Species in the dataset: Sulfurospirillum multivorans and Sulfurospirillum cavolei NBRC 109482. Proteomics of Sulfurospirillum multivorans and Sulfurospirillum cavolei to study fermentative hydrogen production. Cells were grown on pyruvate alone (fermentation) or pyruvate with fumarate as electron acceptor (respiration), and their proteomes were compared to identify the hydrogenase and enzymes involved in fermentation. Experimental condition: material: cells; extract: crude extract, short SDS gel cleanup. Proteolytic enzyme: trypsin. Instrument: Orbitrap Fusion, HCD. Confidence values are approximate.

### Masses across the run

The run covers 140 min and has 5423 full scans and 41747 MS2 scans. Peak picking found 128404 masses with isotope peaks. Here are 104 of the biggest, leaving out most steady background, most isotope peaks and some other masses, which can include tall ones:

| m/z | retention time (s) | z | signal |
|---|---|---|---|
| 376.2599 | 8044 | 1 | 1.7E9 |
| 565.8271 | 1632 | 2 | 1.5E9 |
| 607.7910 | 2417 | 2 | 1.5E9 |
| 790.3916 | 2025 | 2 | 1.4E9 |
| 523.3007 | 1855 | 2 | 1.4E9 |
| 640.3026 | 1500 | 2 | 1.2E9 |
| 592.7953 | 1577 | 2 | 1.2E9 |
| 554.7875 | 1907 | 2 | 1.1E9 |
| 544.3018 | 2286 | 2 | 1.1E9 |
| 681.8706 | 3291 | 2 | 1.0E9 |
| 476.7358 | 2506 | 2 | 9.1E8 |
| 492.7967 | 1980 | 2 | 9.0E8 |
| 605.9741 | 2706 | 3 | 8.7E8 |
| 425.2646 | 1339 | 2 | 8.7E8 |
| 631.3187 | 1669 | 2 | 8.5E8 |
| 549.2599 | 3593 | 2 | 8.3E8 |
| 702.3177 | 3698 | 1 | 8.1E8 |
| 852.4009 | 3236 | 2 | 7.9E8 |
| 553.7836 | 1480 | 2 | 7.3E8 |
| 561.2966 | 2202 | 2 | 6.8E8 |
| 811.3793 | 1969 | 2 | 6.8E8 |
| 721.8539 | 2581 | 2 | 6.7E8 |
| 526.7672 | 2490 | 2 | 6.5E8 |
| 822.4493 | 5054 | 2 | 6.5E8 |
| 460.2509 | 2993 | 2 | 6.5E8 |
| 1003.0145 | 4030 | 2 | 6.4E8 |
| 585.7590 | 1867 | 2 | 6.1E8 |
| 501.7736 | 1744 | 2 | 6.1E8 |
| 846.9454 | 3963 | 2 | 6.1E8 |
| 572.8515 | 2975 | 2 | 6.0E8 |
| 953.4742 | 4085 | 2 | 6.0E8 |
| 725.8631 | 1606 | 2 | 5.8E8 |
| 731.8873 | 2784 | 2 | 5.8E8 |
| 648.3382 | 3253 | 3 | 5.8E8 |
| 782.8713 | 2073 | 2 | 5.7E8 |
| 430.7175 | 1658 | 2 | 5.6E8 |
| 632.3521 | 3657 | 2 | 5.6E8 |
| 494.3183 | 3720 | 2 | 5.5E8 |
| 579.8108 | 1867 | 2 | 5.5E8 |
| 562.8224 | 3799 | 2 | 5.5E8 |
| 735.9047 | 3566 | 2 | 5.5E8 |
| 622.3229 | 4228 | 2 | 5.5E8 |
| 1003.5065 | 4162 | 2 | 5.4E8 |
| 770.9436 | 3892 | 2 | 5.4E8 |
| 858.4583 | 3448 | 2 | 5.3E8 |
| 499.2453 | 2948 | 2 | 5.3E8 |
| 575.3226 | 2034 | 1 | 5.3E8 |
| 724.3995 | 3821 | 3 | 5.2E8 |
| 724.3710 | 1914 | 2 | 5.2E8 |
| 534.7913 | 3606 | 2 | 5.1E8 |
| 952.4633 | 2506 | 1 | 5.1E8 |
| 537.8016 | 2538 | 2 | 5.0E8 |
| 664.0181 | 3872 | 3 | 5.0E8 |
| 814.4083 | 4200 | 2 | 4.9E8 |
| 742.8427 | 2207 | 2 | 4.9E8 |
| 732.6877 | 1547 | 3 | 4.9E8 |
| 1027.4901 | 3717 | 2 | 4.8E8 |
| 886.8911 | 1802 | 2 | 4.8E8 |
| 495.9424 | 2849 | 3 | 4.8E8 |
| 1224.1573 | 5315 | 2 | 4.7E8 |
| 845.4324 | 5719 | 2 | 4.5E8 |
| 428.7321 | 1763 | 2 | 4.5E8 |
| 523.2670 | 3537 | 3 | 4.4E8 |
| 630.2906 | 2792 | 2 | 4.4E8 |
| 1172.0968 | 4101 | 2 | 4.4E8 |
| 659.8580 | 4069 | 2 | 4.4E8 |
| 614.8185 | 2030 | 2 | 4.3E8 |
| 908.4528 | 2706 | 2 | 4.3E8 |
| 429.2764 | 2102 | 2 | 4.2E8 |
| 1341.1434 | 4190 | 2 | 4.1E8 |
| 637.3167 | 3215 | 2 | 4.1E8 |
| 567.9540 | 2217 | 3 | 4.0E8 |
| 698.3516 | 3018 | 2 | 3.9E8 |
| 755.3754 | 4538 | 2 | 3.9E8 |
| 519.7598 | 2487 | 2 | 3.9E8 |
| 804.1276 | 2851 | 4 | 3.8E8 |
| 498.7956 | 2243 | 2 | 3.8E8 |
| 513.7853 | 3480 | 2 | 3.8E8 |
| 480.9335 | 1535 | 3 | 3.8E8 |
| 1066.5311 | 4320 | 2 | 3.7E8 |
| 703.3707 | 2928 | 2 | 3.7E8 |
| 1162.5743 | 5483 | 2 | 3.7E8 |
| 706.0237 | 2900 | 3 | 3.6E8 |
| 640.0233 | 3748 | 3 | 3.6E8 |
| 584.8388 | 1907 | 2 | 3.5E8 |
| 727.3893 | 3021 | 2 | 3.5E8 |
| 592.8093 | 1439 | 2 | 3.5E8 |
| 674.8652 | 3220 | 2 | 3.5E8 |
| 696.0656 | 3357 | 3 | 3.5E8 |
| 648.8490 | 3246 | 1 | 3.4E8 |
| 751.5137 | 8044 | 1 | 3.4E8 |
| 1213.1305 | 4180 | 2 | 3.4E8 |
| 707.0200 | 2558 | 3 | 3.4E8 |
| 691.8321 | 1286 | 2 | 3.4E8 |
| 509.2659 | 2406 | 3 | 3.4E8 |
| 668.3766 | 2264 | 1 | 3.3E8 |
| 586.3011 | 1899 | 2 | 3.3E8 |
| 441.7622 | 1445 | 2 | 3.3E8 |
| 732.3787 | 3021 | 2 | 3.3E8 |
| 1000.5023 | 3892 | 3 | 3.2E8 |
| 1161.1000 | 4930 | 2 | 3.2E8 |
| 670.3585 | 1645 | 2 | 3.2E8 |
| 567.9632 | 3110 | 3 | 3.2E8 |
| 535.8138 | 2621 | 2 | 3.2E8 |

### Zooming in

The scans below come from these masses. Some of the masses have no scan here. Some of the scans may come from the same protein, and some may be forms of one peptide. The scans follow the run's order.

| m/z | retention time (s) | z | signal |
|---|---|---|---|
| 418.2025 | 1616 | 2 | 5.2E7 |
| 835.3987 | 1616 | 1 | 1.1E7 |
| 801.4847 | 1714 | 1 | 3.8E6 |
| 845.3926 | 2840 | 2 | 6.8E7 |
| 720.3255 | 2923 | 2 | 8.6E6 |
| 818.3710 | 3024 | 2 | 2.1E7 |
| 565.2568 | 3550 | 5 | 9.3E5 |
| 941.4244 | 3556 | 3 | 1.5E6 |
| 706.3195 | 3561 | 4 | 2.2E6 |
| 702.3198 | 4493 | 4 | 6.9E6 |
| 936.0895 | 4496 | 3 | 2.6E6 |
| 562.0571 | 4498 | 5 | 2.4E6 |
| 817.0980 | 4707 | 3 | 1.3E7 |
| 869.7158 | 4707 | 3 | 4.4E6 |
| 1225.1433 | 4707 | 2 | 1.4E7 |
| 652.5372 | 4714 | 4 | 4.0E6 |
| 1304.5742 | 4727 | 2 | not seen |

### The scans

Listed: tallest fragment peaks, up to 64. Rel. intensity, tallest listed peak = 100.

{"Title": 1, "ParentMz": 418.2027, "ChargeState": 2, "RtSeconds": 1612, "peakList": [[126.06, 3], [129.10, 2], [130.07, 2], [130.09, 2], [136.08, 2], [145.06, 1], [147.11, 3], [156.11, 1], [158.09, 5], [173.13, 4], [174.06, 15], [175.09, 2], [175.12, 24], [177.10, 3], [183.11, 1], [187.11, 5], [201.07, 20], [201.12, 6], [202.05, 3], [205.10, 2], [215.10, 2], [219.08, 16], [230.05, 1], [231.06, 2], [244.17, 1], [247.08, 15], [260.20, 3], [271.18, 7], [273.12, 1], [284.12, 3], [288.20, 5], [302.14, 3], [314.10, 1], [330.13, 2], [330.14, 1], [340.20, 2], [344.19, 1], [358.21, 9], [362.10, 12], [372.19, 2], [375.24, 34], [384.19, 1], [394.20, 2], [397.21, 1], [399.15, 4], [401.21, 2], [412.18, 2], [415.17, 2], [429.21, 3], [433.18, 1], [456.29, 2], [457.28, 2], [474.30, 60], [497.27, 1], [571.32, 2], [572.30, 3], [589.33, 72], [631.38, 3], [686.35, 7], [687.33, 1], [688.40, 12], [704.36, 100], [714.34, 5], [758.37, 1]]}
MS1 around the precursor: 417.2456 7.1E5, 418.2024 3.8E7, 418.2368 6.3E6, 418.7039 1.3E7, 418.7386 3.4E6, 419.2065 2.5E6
Best candidate: MDDVSLR [high, 99%]
Source protein: Redox-active protein (SMUL_2097, A0AA86AP79)
Fragment annotation: 704.36 [y6], 589.33 [y5], 474.30 [y4], 375.24 [y3], 175.12 [y1], 219.08 [a2], 247.08 [b2], 362.10 [b3], 358.21 [y3-NH3], 686.35 [y6-H2O], 271.18 [y2-NH3], 201.12 [SL internal], 158.09 [y1-NH3], 288.20 [y2], 187.11 [VS internal], 173.13 [SL-CO internal], 302.14 [DVS internal], 572.30 [y5-NH3], 284.12 [DVS-H2O internal], 330.13 [DDV internal], 457.28 [y4-NH3], 231.06 [DD internal], 571.32 [y5-H2O], 456.29 [y4-H2O], 215.10 [DV internal], 687.33 [y6-NH3], 183.11 [SL-H2O internal]

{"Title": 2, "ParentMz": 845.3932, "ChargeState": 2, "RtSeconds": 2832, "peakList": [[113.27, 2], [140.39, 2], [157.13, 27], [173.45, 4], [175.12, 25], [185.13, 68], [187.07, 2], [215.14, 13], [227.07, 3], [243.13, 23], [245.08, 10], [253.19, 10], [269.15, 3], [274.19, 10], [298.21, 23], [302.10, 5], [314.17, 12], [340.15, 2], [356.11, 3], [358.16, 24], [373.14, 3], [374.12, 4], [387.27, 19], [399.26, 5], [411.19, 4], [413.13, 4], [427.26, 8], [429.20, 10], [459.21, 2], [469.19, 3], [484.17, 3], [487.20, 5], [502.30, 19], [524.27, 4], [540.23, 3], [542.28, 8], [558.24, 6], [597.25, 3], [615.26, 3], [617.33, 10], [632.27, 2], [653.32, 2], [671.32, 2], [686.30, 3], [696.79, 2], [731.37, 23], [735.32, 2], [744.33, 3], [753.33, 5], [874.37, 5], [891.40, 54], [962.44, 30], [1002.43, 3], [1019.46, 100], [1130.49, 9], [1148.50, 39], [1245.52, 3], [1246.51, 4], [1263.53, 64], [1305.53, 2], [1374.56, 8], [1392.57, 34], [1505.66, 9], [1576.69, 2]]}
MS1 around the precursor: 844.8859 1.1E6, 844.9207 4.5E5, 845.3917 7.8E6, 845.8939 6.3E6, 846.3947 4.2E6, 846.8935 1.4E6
Best candidate: LALEDEGAC(cam)NDDLVR [high, 99%]
Source protein: Redox-active protein (SMUL_2097, A0AA86AP79)
Fragment annotation: 1019.46 [y9], 185.13 [b2], 1263.53 [y11], 891.40 [y7], 1148.50 [y10], 1392.57 [y12], 962.44 [y8], 157.13 [a2], 175.12 [y1], 358.16 [LED internal], 243.13 [LE internal], 731.37 [y6], 298.21 [b3], 502.30 [y4], 387.27 [y3], 215.14 [LE-CO internal], 314.17 [ALE internal], 274.19 [y2], 429.20 [ALED internal], 617.33 [y5], 245.08 [ED internal], 1505.66 [y13], 1130.49 [y10-H2O], 427.26 [b4], 1374.56 [y12-H2O], 542.28 [b5], 399.26 [a4], 874.37 [y7-NH3], 753.33 [y13²⁺], 302.10 [DEG internal], 487.20 [LEDE internal], 524.27 [b5-H2O], 1246.51 [y11-NH3], 374.12 [EDE internal], 227.07 [ED-H2O internal], 744.33 [y13-H2O²⁺], 1002.43 [y9-NH3], 356.11 [EDE-H2O internal], 373.14 [DEGA internal], 1245.52 [y11-H2O], 653.32 [b6-H2O], 187.07 [EG internal], 1576.69 [y14], 632.27 [y11²⁺], 671.32 [b6], 340.15 [LED-H2O internal], 696.79 [y12²⁺]

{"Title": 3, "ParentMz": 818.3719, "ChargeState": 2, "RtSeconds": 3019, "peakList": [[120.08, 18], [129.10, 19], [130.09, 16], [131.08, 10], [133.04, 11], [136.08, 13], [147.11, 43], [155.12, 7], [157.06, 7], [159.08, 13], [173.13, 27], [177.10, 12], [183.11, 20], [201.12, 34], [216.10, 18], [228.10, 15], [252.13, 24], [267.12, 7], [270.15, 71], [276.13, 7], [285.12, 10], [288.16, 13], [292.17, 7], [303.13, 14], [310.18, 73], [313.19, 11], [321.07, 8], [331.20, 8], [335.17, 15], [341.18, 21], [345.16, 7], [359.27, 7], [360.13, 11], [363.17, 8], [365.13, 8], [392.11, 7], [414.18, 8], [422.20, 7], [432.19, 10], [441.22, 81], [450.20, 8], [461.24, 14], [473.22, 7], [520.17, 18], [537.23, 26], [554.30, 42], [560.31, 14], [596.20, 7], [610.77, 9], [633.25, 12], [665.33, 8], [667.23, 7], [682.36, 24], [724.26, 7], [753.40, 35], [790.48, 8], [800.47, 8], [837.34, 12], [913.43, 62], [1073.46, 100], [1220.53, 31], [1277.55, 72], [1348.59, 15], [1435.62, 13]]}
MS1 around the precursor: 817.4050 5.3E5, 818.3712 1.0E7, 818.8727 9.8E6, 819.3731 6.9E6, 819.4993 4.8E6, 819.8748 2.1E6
Best candidate: LSSAGFC(cam)C(cam)AQIMYK [high, 99%]
Source protein: Redox-active protein (SMUL_2097, A0AA86AP79)
Fragment annotation: 1073.46 [y8], 441.22 [y3], 310.18 [y2], 1277.55 [y10], 270.15 [b3-H2O], 913.43 [y7], 147.11 [y1], 554.30 [y4], 753.40 [y6], 201.12 [b2], 1220.53 [y9], 173.13 [a2], 537.23 [y8²⁺], 682.36 [y5], 341.18 [b4-H2O], 183.11 [b2-H2O], 129.10 [y1-H2O], 120.08 [Imm-F], 520.17 [C(cam)C(cam)AQ internal], 216.10 [SAG internal], 130.09 [y1-NH3], 1348.59 [y11], 303.13 [SSAG internal], 288.16 [b3], 1435.62 [y12], 136.08 [Imm-Y], 159.08 [SA internal], 360.13 [C(cam)AQ internal], 313.19 [AQI internal], 133.04 [Imm-C(cam)], 131.08 [SA-CO internal], 610.77 [y9²⁺], 365.13 [GFC(cam) internal], 363.17 [SAGF internal], 665.33 [y5-NH3], 321.07 [C(cam)C(cam) internal], 473.22 [C(cam)AQI internal], 392.11 [C(cam)C(cam)A internal], 292.17 [y2-H2O], 276.13 [AGF internal]

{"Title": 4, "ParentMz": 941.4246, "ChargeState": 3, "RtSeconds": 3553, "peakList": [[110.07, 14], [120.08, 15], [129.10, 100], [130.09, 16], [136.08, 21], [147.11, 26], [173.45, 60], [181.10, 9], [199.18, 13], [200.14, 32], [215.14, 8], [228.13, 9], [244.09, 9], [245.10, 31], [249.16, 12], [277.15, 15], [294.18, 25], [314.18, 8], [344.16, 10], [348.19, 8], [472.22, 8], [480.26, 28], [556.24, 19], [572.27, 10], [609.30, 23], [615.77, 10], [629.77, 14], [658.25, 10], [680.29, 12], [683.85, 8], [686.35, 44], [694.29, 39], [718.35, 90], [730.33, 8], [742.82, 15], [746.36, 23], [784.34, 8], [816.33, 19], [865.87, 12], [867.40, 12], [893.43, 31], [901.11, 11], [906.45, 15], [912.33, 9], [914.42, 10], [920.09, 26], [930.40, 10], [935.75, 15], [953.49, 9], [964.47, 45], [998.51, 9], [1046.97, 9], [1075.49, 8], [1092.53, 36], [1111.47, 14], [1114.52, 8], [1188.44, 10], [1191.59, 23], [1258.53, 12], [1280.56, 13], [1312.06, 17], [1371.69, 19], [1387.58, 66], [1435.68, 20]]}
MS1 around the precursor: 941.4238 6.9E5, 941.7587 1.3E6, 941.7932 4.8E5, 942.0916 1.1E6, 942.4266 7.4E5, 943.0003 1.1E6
Best candidate: AKNEESAHEDFEPM(ox)VQAFHEWFK [high, 99%]
Source protein: Redox-active protein (SMUL_2097, A0AA86AP79)
Fragment annotation: 129.10 [y1-H2O], 718.35 [y11²⁺], 1387.58 [b12], 964.47 [y7], 686.35 [y11-CH4SO²⁺], 694.29 [b12²⁺], 1092.53 [y8], 200.14 [b2], 893.43 [y6], 245.10 [PM(ox) internal], 480.26 [y3], 147.11 [y1], 920.09 [parent-CH4SO³⁺], 294.18 [y2], 1191.59 [y9], 746.36 [y5], 609.30 [y4], 1435.68 [y11], 1371.69 [y11-CH4SO], 816.33 [b14²⁺], 556.24 [b10²⁺], 1312.06 [y21²⁺], 130.09 [y1-NH3], 935.75 [parent-NH3³⁺], 120.08 [Imm-F], 277.15 [y2-NH3], 742.82 [b13²⁺], 110.07 [Imm-H], 629.77 [b11²⁺], 1111.47 [b10], 867.40 [b8], 865.87 [b15²⁺], 1258.53 [b11], 572.27 [b5], 344.16 [PM(ox)V internal], 1046.97 [y16²⁺], 244.09 [NE internal], 228.13 [VQ internal], 472.22 [PM(ox)VQ internal], 730.33 [b7], 1075.49 [y8-NH3], 314.18 [b3]

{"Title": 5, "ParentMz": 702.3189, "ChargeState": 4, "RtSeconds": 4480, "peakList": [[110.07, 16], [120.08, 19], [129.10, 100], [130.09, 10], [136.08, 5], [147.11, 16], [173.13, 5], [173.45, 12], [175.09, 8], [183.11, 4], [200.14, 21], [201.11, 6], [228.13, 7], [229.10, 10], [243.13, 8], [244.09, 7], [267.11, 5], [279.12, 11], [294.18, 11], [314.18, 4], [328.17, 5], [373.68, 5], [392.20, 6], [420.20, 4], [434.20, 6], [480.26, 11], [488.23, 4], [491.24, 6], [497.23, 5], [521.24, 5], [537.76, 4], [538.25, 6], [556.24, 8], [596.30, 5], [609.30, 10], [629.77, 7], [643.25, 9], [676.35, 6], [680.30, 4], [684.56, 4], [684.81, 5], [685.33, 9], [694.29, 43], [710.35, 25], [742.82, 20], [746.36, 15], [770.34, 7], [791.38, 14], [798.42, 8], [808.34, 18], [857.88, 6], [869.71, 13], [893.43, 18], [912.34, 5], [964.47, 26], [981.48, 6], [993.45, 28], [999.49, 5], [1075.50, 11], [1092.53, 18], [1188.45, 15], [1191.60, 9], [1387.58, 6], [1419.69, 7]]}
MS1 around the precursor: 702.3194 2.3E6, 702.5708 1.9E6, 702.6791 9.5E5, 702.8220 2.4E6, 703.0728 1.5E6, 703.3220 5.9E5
Relative to scan 4, this peptide measures about 16.01 Da lighter. Shared peaks include scan 4's y2, y3, y4, y5, y6, y7, y8 and y9. Shifted by that mass, divided by the ion's charge: scan 4's b14²⁺ to 808.34, b15²⁺ to 857.88, y11 to 1419.69, y11²⁺ to 710.35.
Best candidate: AKNEESAHEDFEPMVQAFHEWFK [high, 99%]
Source protein: Redox-active protein (SMUL_2097, A0AA86AP79)
Fragment annotation: 129.10 [y1-H2O], 694.29 [b12²⁺], 964.47 [y7], 710.35 [y11²⁺], 200.14 [b2], 742.82 [b13²⁺], 120.08 [Imm-F], 893.43 [y6], 1092.53 [y8], 808.34 [b14²⁺], 110.07 [Imm-H], 147.11 [y1], 746.36 [y5], 869.71 [y21³⁺], 1075.50 [y8-NH3], 294.18 [y2], 480.26 [y3], 130.09 [y1-NH3], 609.30 [y4], 229.10 [PM internal], 1191.60 [y9], 556.24 [b10²⁺], 228.13 [VQ internal], 1419.69 [y11], 629.77 [b11²⁺], 244.09 [NE internal], 857.88 [b15²⁺], 538.25 [y8-NH3²⁺], 201.11 [PM-CO internal], 434.20 [b8²⁺], 1387.58 [b12], 328.17 [PMV internal], 684.81 [y22⁴⁺ M+1], 596.30 [y9²⁺], 373.68 [y5²⁺], 267.11 [HE internal], 537.76 [y8-H2O²⁺], 314.18 [b3], 183.11 [b2-NH3], 684.56 [y22⁴⁺]

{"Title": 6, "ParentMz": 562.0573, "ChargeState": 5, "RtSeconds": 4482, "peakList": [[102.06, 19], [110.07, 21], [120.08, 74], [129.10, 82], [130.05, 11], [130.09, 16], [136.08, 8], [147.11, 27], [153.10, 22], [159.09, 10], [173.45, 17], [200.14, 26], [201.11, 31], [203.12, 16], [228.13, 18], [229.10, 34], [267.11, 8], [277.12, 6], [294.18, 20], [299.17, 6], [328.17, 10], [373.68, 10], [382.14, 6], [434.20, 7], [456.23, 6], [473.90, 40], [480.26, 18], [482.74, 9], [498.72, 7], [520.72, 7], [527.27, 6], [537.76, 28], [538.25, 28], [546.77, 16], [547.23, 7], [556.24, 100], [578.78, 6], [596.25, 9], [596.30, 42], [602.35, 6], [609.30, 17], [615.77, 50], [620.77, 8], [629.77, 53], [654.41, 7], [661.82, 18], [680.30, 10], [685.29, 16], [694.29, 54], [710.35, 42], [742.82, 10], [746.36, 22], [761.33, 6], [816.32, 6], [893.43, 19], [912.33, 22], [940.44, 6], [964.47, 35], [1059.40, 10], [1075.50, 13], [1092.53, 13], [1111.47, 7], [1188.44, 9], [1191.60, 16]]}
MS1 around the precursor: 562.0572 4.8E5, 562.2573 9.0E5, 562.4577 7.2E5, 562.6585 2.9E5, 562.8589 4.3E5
Same neutral mass as scan 5, at another charge and at about the same time. Recurring here: scan 5's y5, y5²⁺, y6, y7, y8, y9, y9²⁺ and y11²⁺.
Best candidate: AKNEESAHEDFEPMVQAFHEWFK [high, 99%]
Source protein: Redox-active protein (SMUL_2097, A0AA86AP79)
Fragment annotation: 556.24 [b10²⁺], 129.10 [y1-H2O], 120.08 [Imm-F], 694.29 [b12²⁺], 629.77 [b11²⁺], 710.35 [y11²⁺], 596.30 [y9²⁺], 473.90 [y11³⁺], 964.47 [y7], 229.10 [PM internal], 201.11 [PM-CO internal], 538.25 [y8-NH3²⁺], 537.76 [y8-H2O²⁺], 147.11 [y1], 200.14 [b2], 746.36 [y5], 110.07 [Imm-H], 294.18 [y2], 893.43 [y6], 102.06 [Imm-E], 228.13 [VQ internal], 480.26 [y3], 661.82 [y10²⁺], 609.30 [y4], 1191.60 [y9], 130.09 [y1-NH3], 685.29 [b12-H2O²⁺], 546.77 [y8²⁺], 1092.53 [y8], 1075.50 [y8-NH3], 328.17 [PMV internal], 159.09 [Imm-W], 373.68 [y5²⁺], 742.82 [b13²⁺], 482.74 [y7²⁺], 620.77 [b11-H2O²⁺], 267.11 [HE internal], 434.20 [b8²⁺], 1111.47 [b10], 547.23 [b10-H2O²⁺], 498.72 [b9²⁺], 382.14 [HED internal], 527.27 [PMVQA internal], 456.23 [PMVQ internal], 299.17 [VQA internal], 277.12 [FE internal]

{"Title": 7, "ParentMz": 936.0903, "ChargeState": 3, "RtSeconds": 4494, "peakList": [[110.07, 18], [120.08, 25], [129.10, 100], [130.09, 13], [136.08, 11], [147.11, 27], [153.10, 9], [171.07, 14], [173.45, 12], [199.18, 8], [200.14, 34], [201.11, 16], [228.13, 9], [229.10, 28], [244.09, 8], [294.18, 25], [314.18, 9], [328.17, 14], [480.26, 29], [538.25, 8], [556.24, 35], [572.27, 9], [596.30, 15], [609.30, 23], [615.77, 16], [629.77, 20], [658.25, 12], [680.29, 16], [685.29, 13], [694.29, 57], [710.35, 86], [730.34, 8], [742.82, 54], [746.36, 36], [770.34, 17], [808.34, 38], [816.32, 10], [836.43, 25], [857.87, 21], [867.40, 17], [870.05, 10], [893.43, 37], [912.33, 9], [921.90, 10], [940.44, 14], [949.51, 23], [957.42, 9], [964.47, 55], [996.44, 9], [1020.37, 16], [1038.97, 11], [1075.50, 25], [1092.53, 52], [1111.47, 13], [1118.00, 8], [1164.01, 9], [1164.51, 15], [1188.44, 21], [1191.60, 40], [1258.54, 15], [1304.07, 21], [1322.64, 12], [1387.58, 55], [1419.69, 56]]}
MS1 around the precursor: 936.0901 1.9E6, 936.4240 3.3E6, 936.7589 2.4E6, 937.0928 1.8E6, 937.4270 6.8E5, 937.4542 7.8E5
The same neutral mass as scan 6, at another charge and at about the same time. The peaks in common include that scan's y4, y5, y6, y7, y8, y9, y9²⁺ and y11²⁺.
Best candidate: AKNEESAHEDFEPMVQAFHEWFK [high, 99%]
Source protein: Redox-active protein (SMUL_2097, A0AA86AP79)
Fragment annotation: 129.10 [y1-H2O], 710.35 [y11²⁺], 694.29 [b12²⁺], 1419.69 [y11], 964.47 [y7], 1387.58 [b12], 742.82 [b13²⁺], 1092.53 [y8], 1191.60 [y9], 808.34 [b14²⁺], 893.43 [y6], 746.36 [y5], 556.24 [b10²⁺], 200.14 [b2], 480.26 [y3], 229.10 [PM internal], 147.11 [y1], 120.08 [Imm-F], 1075.50 [y8-NH3], 294.18 [y2], 609.30 [y4], 857.87 [b15²⁺], 1304.07 [y21²⁺], 629.77 [b11²⁺], 110.07 [Imm-H], 867.40 [b8], 201.11 [PM-CO internal], 1164.51 [b20²⁺ M+1], 1258.54 [b11], 596.30 [y9²⁺], 328.17 [PMV internal], 1111.47 [b10], 130.09 [y1-NH3], 685.29 [b12-H2O²⁺], 1322.64 [y10], 1038.97 [y16²⁺], 921.90 [b16²⁺], 957.42 [b17²⁺], 228.13 [VQ internal], 314.18 [b3], 996.44 [b9], 1164.01 [b20²⁺], 572.27 [b5], 1118.00 [y18²⁺], 730.34 [b7], 244.09 [NE internal], 538.25 [y8-NH3²⁺]

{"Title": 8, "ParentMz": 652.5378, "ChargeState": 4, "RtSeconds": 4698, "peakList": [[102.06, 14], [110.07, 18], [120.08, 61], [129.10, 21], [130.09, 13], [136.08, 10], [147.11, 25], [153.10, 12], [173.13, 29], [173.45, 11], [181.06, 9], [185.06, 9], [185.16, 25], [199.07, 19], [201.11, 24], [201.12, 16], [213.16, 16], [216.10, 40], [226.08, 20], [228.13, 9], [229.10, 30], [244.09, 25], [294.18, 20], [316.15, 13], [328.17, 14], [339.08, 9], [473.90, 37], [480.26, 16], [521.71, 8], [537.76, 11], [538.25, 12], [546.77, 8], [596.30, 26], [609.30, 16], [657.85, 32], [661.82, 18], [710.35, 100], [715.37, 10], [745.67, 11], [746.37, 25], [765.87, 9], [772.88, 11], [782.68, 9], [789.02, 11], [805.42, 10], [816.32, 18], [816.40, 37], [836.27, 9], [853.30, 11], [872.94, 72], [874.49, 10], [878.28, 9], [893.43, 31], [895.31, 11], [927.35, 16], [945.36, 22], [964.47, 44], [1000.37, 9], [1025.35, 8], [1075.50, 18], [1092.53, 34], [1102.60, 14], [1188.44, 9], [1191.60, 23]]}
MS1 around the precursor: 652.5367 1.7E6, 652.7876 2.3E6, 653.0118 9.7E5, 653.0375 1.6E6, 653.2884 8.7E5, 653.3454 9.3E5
Compared with scan 5, this peptide measures about 199.12 Da lighter. Recurring here: scan 5's y4, y5, y6, y7, y8, y9, y9²⁺ and y11²⁺. Shifted by that mass: that scan's b12 to 1188.44 (b10 here).
Best candidate: NEESAHEDFEPMVQAFHEWFK [high, 99%]
Source protein: Redox-active protein (SMUL_2097, A0AA86AP79)
Fragment annotation: 710.35 [y11²⁺], 120.08 [Imm-F], 964.47 [y7], 216.10 [a2], 473.90 [y11³⁺], 1092.53 [y8], 893.43 [y6], 229.10 [PM internal], 596.30 [y9²⁺], 746.37 [y5], 147.11 [y1], 244.09 [b2], 201.11 [PM-CO internal], 1191.60 [y9], 129.10 [y1-H2O], 226.08 [b2-H2O], 294.18 [y2], 110.07 [Imm-H], 1075.50 [y8-NH3], 661.82 [y10²⁺], 609.30 [y4], 480.26 [y3], 102.06 [Imm-E], 328.17 [PMV internal], 130.09 [y1-NH3], 538.25 [y8-NH3²⁺], 745.67 [y18³⁺], 895.31 [b8-NH3], 537.76 [y8-H2O²⁺], 1188.44 [b10], 765.87 [y12-H2O²⁺], 228.13 [VQ internal], 546.77 [y8²⁺]

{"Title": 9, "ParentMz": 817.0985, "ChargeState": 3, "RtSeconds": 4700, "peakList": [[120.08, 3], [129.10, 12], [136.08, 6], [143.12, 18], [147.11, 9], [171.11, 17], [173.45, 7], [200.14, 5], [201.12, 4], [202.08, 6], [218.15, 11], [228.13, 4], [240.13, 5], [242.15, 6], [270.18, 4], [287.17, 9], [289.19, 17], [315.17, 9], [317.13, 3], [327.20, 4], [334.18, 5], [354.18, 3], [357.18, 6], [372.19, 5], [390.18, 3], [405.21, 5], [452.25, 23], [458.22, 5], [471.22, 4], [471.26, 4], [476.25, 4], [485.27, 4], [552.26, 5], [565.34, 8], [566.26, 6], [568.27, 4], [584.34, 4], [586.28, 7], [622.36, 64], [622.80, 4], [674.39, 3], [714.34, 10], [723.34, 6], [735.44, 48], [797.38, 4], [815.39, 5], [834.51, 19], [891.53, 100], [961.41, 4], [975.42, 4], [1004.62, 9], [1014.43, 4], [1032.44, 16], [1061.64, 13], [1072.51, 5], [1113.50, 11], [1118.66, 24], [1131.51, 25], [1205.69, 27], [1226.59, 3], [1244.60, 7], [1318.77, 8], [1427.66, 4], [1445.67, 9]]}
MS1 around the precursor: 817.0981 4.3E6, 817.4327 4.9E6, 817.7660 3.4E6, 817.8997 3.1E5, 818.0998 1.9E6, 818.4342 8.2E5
Best candidate: GIADTQQTC(cam)GVLSGGIGVLGLYAAK [high, 99%]
Source protein: Redox-active protein (SMUL_2097, A0AA86AP79)
Fragment annotation: 891.53 [y9], 622.36 [y6], 735.44 [y7], 1205.69 [y13], 1131.51 [b11], 1118.66 [y12], 452.25 [y4], 834.51 [y8], 143.12 [a2], 171.11 [b2], 289.19 [y3], 1032.44 [b10], 1061.64 [y11], 129.10 [y1-H2O], 1113.50 [b11-H2O], 218.15 [y2], 714.34 [b7], 1445.67 [b15], 147.11 [y1], 1004.62 [y10], 315.17 [LSGG internal], 1318.77 [y14], 565.34 [y5], 1244.60 [b12], 586.28 [b6], 202.08 [SGG internal], 242.15 [b3], 136.08 [Imm-Y], 357.18 [b4], 458.22 [b5], 405.21 [GLYA internal], 200.14 [y2-H2O], 815.39 [b8], 334.18 [GLY internal], 1014.43 [b10-H2O], 201.12 [y2-NH3], 327.20 [GIGV internal], 270.18 [GVL internal], 568.27 [b6-H2O], 228.13 [GGI internal], 1427.66 [b15-H2O], 975.42 [b9], 797.38 [b8-H2O], 317.13 [C(cam)GV internal], 1226.59 [b12-H2O]

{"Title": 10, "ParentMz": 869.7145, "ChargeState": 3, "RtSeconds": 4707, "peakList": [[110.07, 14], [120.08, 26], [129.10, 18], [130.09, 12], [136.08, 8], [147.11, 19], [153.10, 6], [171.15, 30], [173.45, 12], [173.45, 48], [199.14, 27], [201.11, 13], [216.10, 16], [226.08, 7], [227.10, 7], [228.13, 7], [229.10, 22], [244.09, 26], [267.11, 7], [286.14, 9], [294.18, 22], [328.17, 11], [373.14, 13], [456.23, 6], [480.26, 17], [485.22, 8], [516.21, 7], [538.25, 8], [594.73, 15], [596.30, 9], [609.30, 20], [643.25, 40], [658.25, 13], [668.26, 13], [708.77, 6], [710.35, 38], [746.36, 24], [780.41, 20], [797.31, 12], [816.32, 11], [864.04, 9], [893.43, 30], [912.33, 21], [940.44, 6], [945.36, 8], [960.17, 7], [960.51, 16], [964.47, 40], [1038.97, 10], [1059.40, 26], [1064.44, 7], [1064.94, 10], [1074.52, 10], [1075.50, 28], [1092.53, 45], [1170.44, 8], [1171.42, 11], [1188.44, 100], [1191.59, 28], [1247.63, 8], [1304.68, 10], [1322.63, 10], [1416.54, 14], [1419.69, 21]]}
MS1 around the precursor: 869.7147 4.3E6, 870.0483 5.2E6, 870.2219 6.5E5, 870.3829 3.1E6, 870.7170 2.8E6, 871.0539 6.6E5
Same neutral mass as scan 8, at another charge and at about the same time. Recurring here: scan 8's y4, y5, y6, y7, y8, y9, y9²⁺ and y11²⁺.
Best candidate: NEESAHEDFEPMVQAFHEWFK [high, 99%]
Source protein: Redox-active protein (SMUL_2097, A0AA86AP79)
Fragment annotation: 1188.44 [b10], 1092.53 [y8], 643.25 [b11²⁺], 964.47 [y7], 710.35 [y11²⁺], 893.43 [y6], 1075.50 [y8-NH3], 1191.59 [y9], 1059.40 [b9], 244.09 [b2], 120.08 [Imm-F], 746.36 [y5], 229.10 [PM internal], 294.18 [y2], 912.33 [b8], 1419.69 [y11], 609.30 [y4], 147.11 [y1], 129.10 [y1-H2O], 480.26 [y3], 216.10 [a2], 594.73 [b10²⁺], 1416.54 [b12], 110.07 [Imm-H], 201.11 [PM-CO internal], 373.14 [b3], 668.26 [b6], 797.31 [b7], 130.09 [y1-NH3], 1171.42 [b10-NH3], 328.17 [PMV internal], 1074.52 [y8-H2O], 1322.63 [y10], 1038.97 [y16²⁺], 1064.94 [b18²⁺ M+1], 864.04 [parent-NH3³⁺], 596.30 [y9²⁺], 538.25 [y8-NH3²⁺], 1170.44 [b10-H2O], 485.22 [AFHE internal], 226.08 [b2-H2O], 267.11 [HE internal], 1064.44 [b18²⁺], 227.10 [EP internal], 228.13 [VQ internal], 456.23 [PMVQ internal], 708.77 [b12²⁺]

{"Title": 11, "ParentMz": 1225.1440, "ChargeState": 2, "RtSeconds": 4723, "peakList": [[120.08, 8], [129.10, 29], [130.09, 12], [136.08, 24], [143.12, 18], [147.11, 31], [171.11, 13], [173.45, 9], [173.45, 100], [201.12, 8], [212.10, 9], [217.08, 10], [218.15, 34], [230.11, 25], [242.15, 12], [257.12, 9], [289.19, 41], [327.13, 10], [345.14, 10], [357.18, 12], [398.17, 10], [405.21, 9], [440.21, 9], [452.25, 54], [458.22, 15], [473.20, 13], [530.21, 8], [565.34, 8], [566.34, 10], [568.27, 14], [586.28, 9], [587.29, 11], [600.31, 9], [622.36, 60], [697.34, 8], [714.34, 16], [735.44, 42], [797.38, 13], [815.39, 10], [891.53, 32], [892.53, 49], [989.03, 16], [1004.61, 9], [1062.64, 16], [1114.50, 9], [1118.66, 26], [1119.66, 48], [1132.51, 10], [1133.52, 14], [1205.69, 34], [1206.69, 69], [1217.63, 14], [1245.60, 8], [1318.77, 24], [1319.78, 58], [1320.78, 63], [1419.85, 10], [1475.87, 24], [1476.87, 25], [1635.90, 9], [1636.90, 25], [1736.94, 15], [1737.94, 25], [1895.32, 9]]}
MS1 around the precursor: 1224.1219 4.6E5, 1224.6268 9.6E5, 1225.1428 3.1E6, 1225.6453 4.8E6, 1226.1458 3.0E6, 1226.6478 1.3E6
Same neutral mass as scan 9, in a different charge state and at about the same time. Recurring here: scan 9's y5, y6, y7, y9, y10, y12, y13 and y14.
Best candidate: GIADTQQTC(cam)GVLSGGIGVLGLYAAK [high, 99%]
Source protein: Redox-active protein (SMUL_2097, A0AA86AP79)
Fragment annotation: 622.36 [y6], 452.25 [y4], 735.44 [y7], 289.19 [y3], 1205.69 [y13], 218.15 [y2], 891.53 [y9], 147.11 [y1], 129.10 [y1-H2O], 1118.66 [y12], 230.11 [TQ internal], 136.08 [Imm-Y], 1318.77 [y14], 143.12 [a2], 714.34 [b7], 458.22 [b5], 568.27 [b6-H2O], 171.11 [b2], 797.38 [b8-H2O], 473.20 [DTQQ internal], 242.15 [b3], 130.09 [y1-NH3], 357.18 [b4], 217.08 [DT internal], 815.39 [b8], 345.14 [DTQ internal], 327.13 [DTQ-H2O internal], 257.12 [QQ internal], 1004.61 [y10], 586.28 [b6], 440.21 [b5-H2O], 405.21 [GLYA internal], 212.10 [TQ-H2O internal], 565.34 [y5], 201.12 [y2-NH3]

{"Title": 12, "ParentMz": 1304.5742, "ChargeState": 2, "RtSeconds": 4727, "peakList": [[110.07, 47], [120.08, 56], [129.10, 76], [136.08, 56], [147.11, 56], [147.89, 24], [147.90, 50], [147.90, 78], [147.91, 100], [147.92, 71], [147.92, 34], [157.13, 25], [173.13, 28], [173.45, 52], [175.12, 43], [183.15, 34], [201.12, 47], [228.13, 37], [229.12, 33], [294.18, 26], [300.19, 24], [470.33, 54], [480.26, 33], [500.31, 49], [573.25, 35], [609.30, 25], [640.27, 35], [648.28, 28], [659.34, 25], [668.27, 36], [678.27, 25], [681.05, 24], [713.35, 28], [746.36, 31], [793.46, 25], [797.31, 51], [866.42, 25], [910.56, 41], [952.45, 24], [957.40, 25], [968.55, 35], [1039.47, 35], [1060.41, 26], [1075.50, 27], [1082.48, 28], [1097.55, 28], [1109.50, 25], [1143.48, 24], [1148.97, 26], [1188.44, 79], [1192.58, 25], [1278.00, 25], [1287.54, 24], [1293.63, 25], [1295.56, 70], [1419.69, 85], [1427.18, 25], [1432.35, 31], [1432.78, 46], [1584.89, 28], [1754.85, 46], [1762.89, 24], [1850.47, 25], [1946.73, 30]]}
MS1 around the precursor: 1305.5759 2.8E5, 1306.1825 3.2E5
Best candidate: NEESAHEDFEPMVQAFHEWFK with an M+1 precursor [fairly high, 90%]
Source protein: Redox-active protein (SMUL_2097, A0AA86AP79)
Fragment annotation: 1419.69 [y11], 1188.44 [b10], 129.10 [y1-H2O], 1295.56 [parent-NH3²⁺], 120.08 [Imm-F], 147.11 [y1], 797.31 [b7], 110.07 [Imm-H], 668.27 [b6], 640.27 [a6], 480.26 [y3], 746.36 [y5], 1075.50 [y8-NH3], 1148.97 [b19-NH3²⁺], 294.18 [y2], 609.30 [y4]

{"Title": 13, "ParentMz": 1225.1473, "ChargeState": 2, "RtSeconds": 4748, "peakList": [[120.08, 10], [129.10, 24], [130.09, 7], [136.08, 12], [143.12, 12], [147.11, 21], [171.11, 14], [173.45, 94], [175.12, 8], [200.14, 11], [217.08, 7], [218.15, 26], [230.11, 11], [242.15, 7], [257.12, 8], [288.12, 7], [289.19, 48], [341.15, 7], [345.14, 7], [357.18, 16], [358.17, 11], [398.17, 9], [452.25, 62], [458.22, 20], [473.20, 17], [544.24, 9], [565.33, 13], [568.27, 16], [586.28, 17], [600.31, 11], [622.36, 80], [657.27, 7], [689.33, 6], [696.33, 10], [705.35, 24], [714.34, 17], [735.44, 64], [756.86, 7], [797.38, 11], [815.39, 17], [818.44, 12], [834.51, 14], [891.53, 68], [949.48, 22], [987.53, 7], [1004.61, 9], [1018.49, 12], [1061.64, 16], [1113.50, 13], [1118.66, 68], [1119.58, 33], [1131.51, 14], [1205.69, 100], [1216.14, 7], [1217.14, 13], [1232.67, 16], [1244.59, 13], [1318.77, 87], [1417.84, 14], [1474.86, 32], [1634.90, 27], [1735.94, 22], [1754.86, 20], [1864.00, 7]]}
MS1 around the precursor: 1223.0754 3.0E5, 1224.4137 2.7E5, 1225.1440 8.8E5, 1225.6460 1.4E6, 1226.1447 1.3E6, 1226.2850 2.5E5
Same neutral mass as scan 9, at another charge. Recurring here: scan 9's y7, y8, y9, y10, y11, y12, y13 and y14.
Best candidate: GIADTQQTC(cam)GVLSGGIGVLGLYAAK [high, 99%]
Source protein: Redox-active protein (SMUL_2097, A0AA86AP79)
Fragment annotation: 1205.69 [y13], 1318.77 [y14], 622.36 [y6], 891.53 [y9], 1118.66 [y12], 735.44 [y7], 452.25 [y4], 289.19 [y3], 1474.86 [y16], 1634.90 [y17], 218.15 [y2], 129.10 [y1-H2O], 1735.94 [y18], 147.11 [y1], 458.22 [b5], 815.39 [b8], 714.34 [b7], 473.20 [DTQQ internal], 586.28 [b6], 357.18 [b4], 568.27 [b6-H2O], 1061.64 [y11], 1417.84 [y15], 171.11 [b2], 1131.51 [b11], 834.51 [y8], 1113.50 [b11-H2O], 565.33 [y5], 1244.59 [b12], 143.12 [a2], 136.08 [Imm-Y], 230.11 [TQ internal], 200.14 [y2-H2O], 358.17 [TQQ internal], 797.38 [b8-H2O], 696.33 [b7-H2O], 1004.61 [y10], 257.12 [QQ internal], 1864.00 [y19], 130.09 [y1-NH3], 1216.14 [parent-H2O²⁺], 987.53 [y20-H2O²⁺], 242.15 [b3], 288.12 [ADT internal], 217.08 [DT internal], 345.14 [DTQ internal]

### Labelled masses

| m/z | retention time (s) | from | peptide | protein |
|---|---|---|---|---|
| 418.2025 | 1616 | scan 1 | MDDVSLR | Redox-active protein (A0AA86AP79) |
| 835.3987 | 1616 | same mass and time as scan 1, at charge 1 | MDDVSLR | Redox-active protein (A0AA86AP79) |
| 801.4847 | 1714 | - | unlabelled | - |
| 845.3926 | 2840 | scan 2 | LALEDEGAC(cam)NDDLVR | Redox-active protein (A0AA86AP79) |
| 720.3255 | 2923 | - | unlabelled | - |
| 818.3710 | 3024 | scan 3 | LSSAGFC(cam)C(cam)AQIMYK | Redox-active protein (A0AA86AP79) |
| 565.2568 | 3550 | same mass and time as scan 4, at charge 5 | AKNEESAHEDFEPM(ox)VQAFHEWFK | Redox-active protein (A0AA86AP79) |
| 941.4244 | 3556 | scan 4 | AKNEESAHEDFEPM(ox)VQAFHEWFK | Redox-active protein (A0AA86AP79) |
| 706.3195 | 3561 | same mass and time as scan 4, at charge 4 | AKNEESAHEDFEPM(ox)VQAFHEWFK | Redox-active protein (A0AA86AP79) |
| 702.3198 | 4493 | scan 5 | AKNEESAHEDFEPMVQAFHEWFK | Redox-active protein (A0AA86AP79) |
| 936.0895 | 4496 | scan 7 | AKNEESAHEDFEPMVQAFHEWFK | Redox-active protein (A0AA86AP79) |
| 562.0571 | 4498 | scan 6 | AKNEESAHEDFEPMVQAFHEWFK | Redox-active protein (A0AA86AP79) |
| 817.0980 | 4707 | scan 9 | GIADTQQTC(cam)GVLSGGIGVLGLYAAK | Redox-active protein (A0AA86AP79) |
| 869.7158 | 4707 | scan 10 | NEESAHEDFEPMVQAFHEWFK | Redox-active protein (A0AA86AP79) |
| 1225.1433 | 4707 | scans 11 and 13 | GIADTQQTC(cam)GVLSGGIGVLGLYAAK | Redox-active protein (A0AA86AP79) |
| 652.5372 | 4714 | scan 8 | NEESAHEDFEPMVQAFHEWFK | Redox-active protein (A0AA86AP79) |
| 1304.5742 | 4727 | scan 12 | NEESAHEDFEPMVQAFHEWFK with an M+1 precursor | Redox-active protein (A0AA86AP79) |

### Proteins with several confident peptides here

- Scans 1, 2, 3, 4, 5, 6, 7, 8, 9, 10, 11, 12 and 13: 6 peptides of Redox-active protein (SMUL_2097, A0AA86AP79). These scans cover residues 1-7, 11-39 and 47-94 of its 148 residues.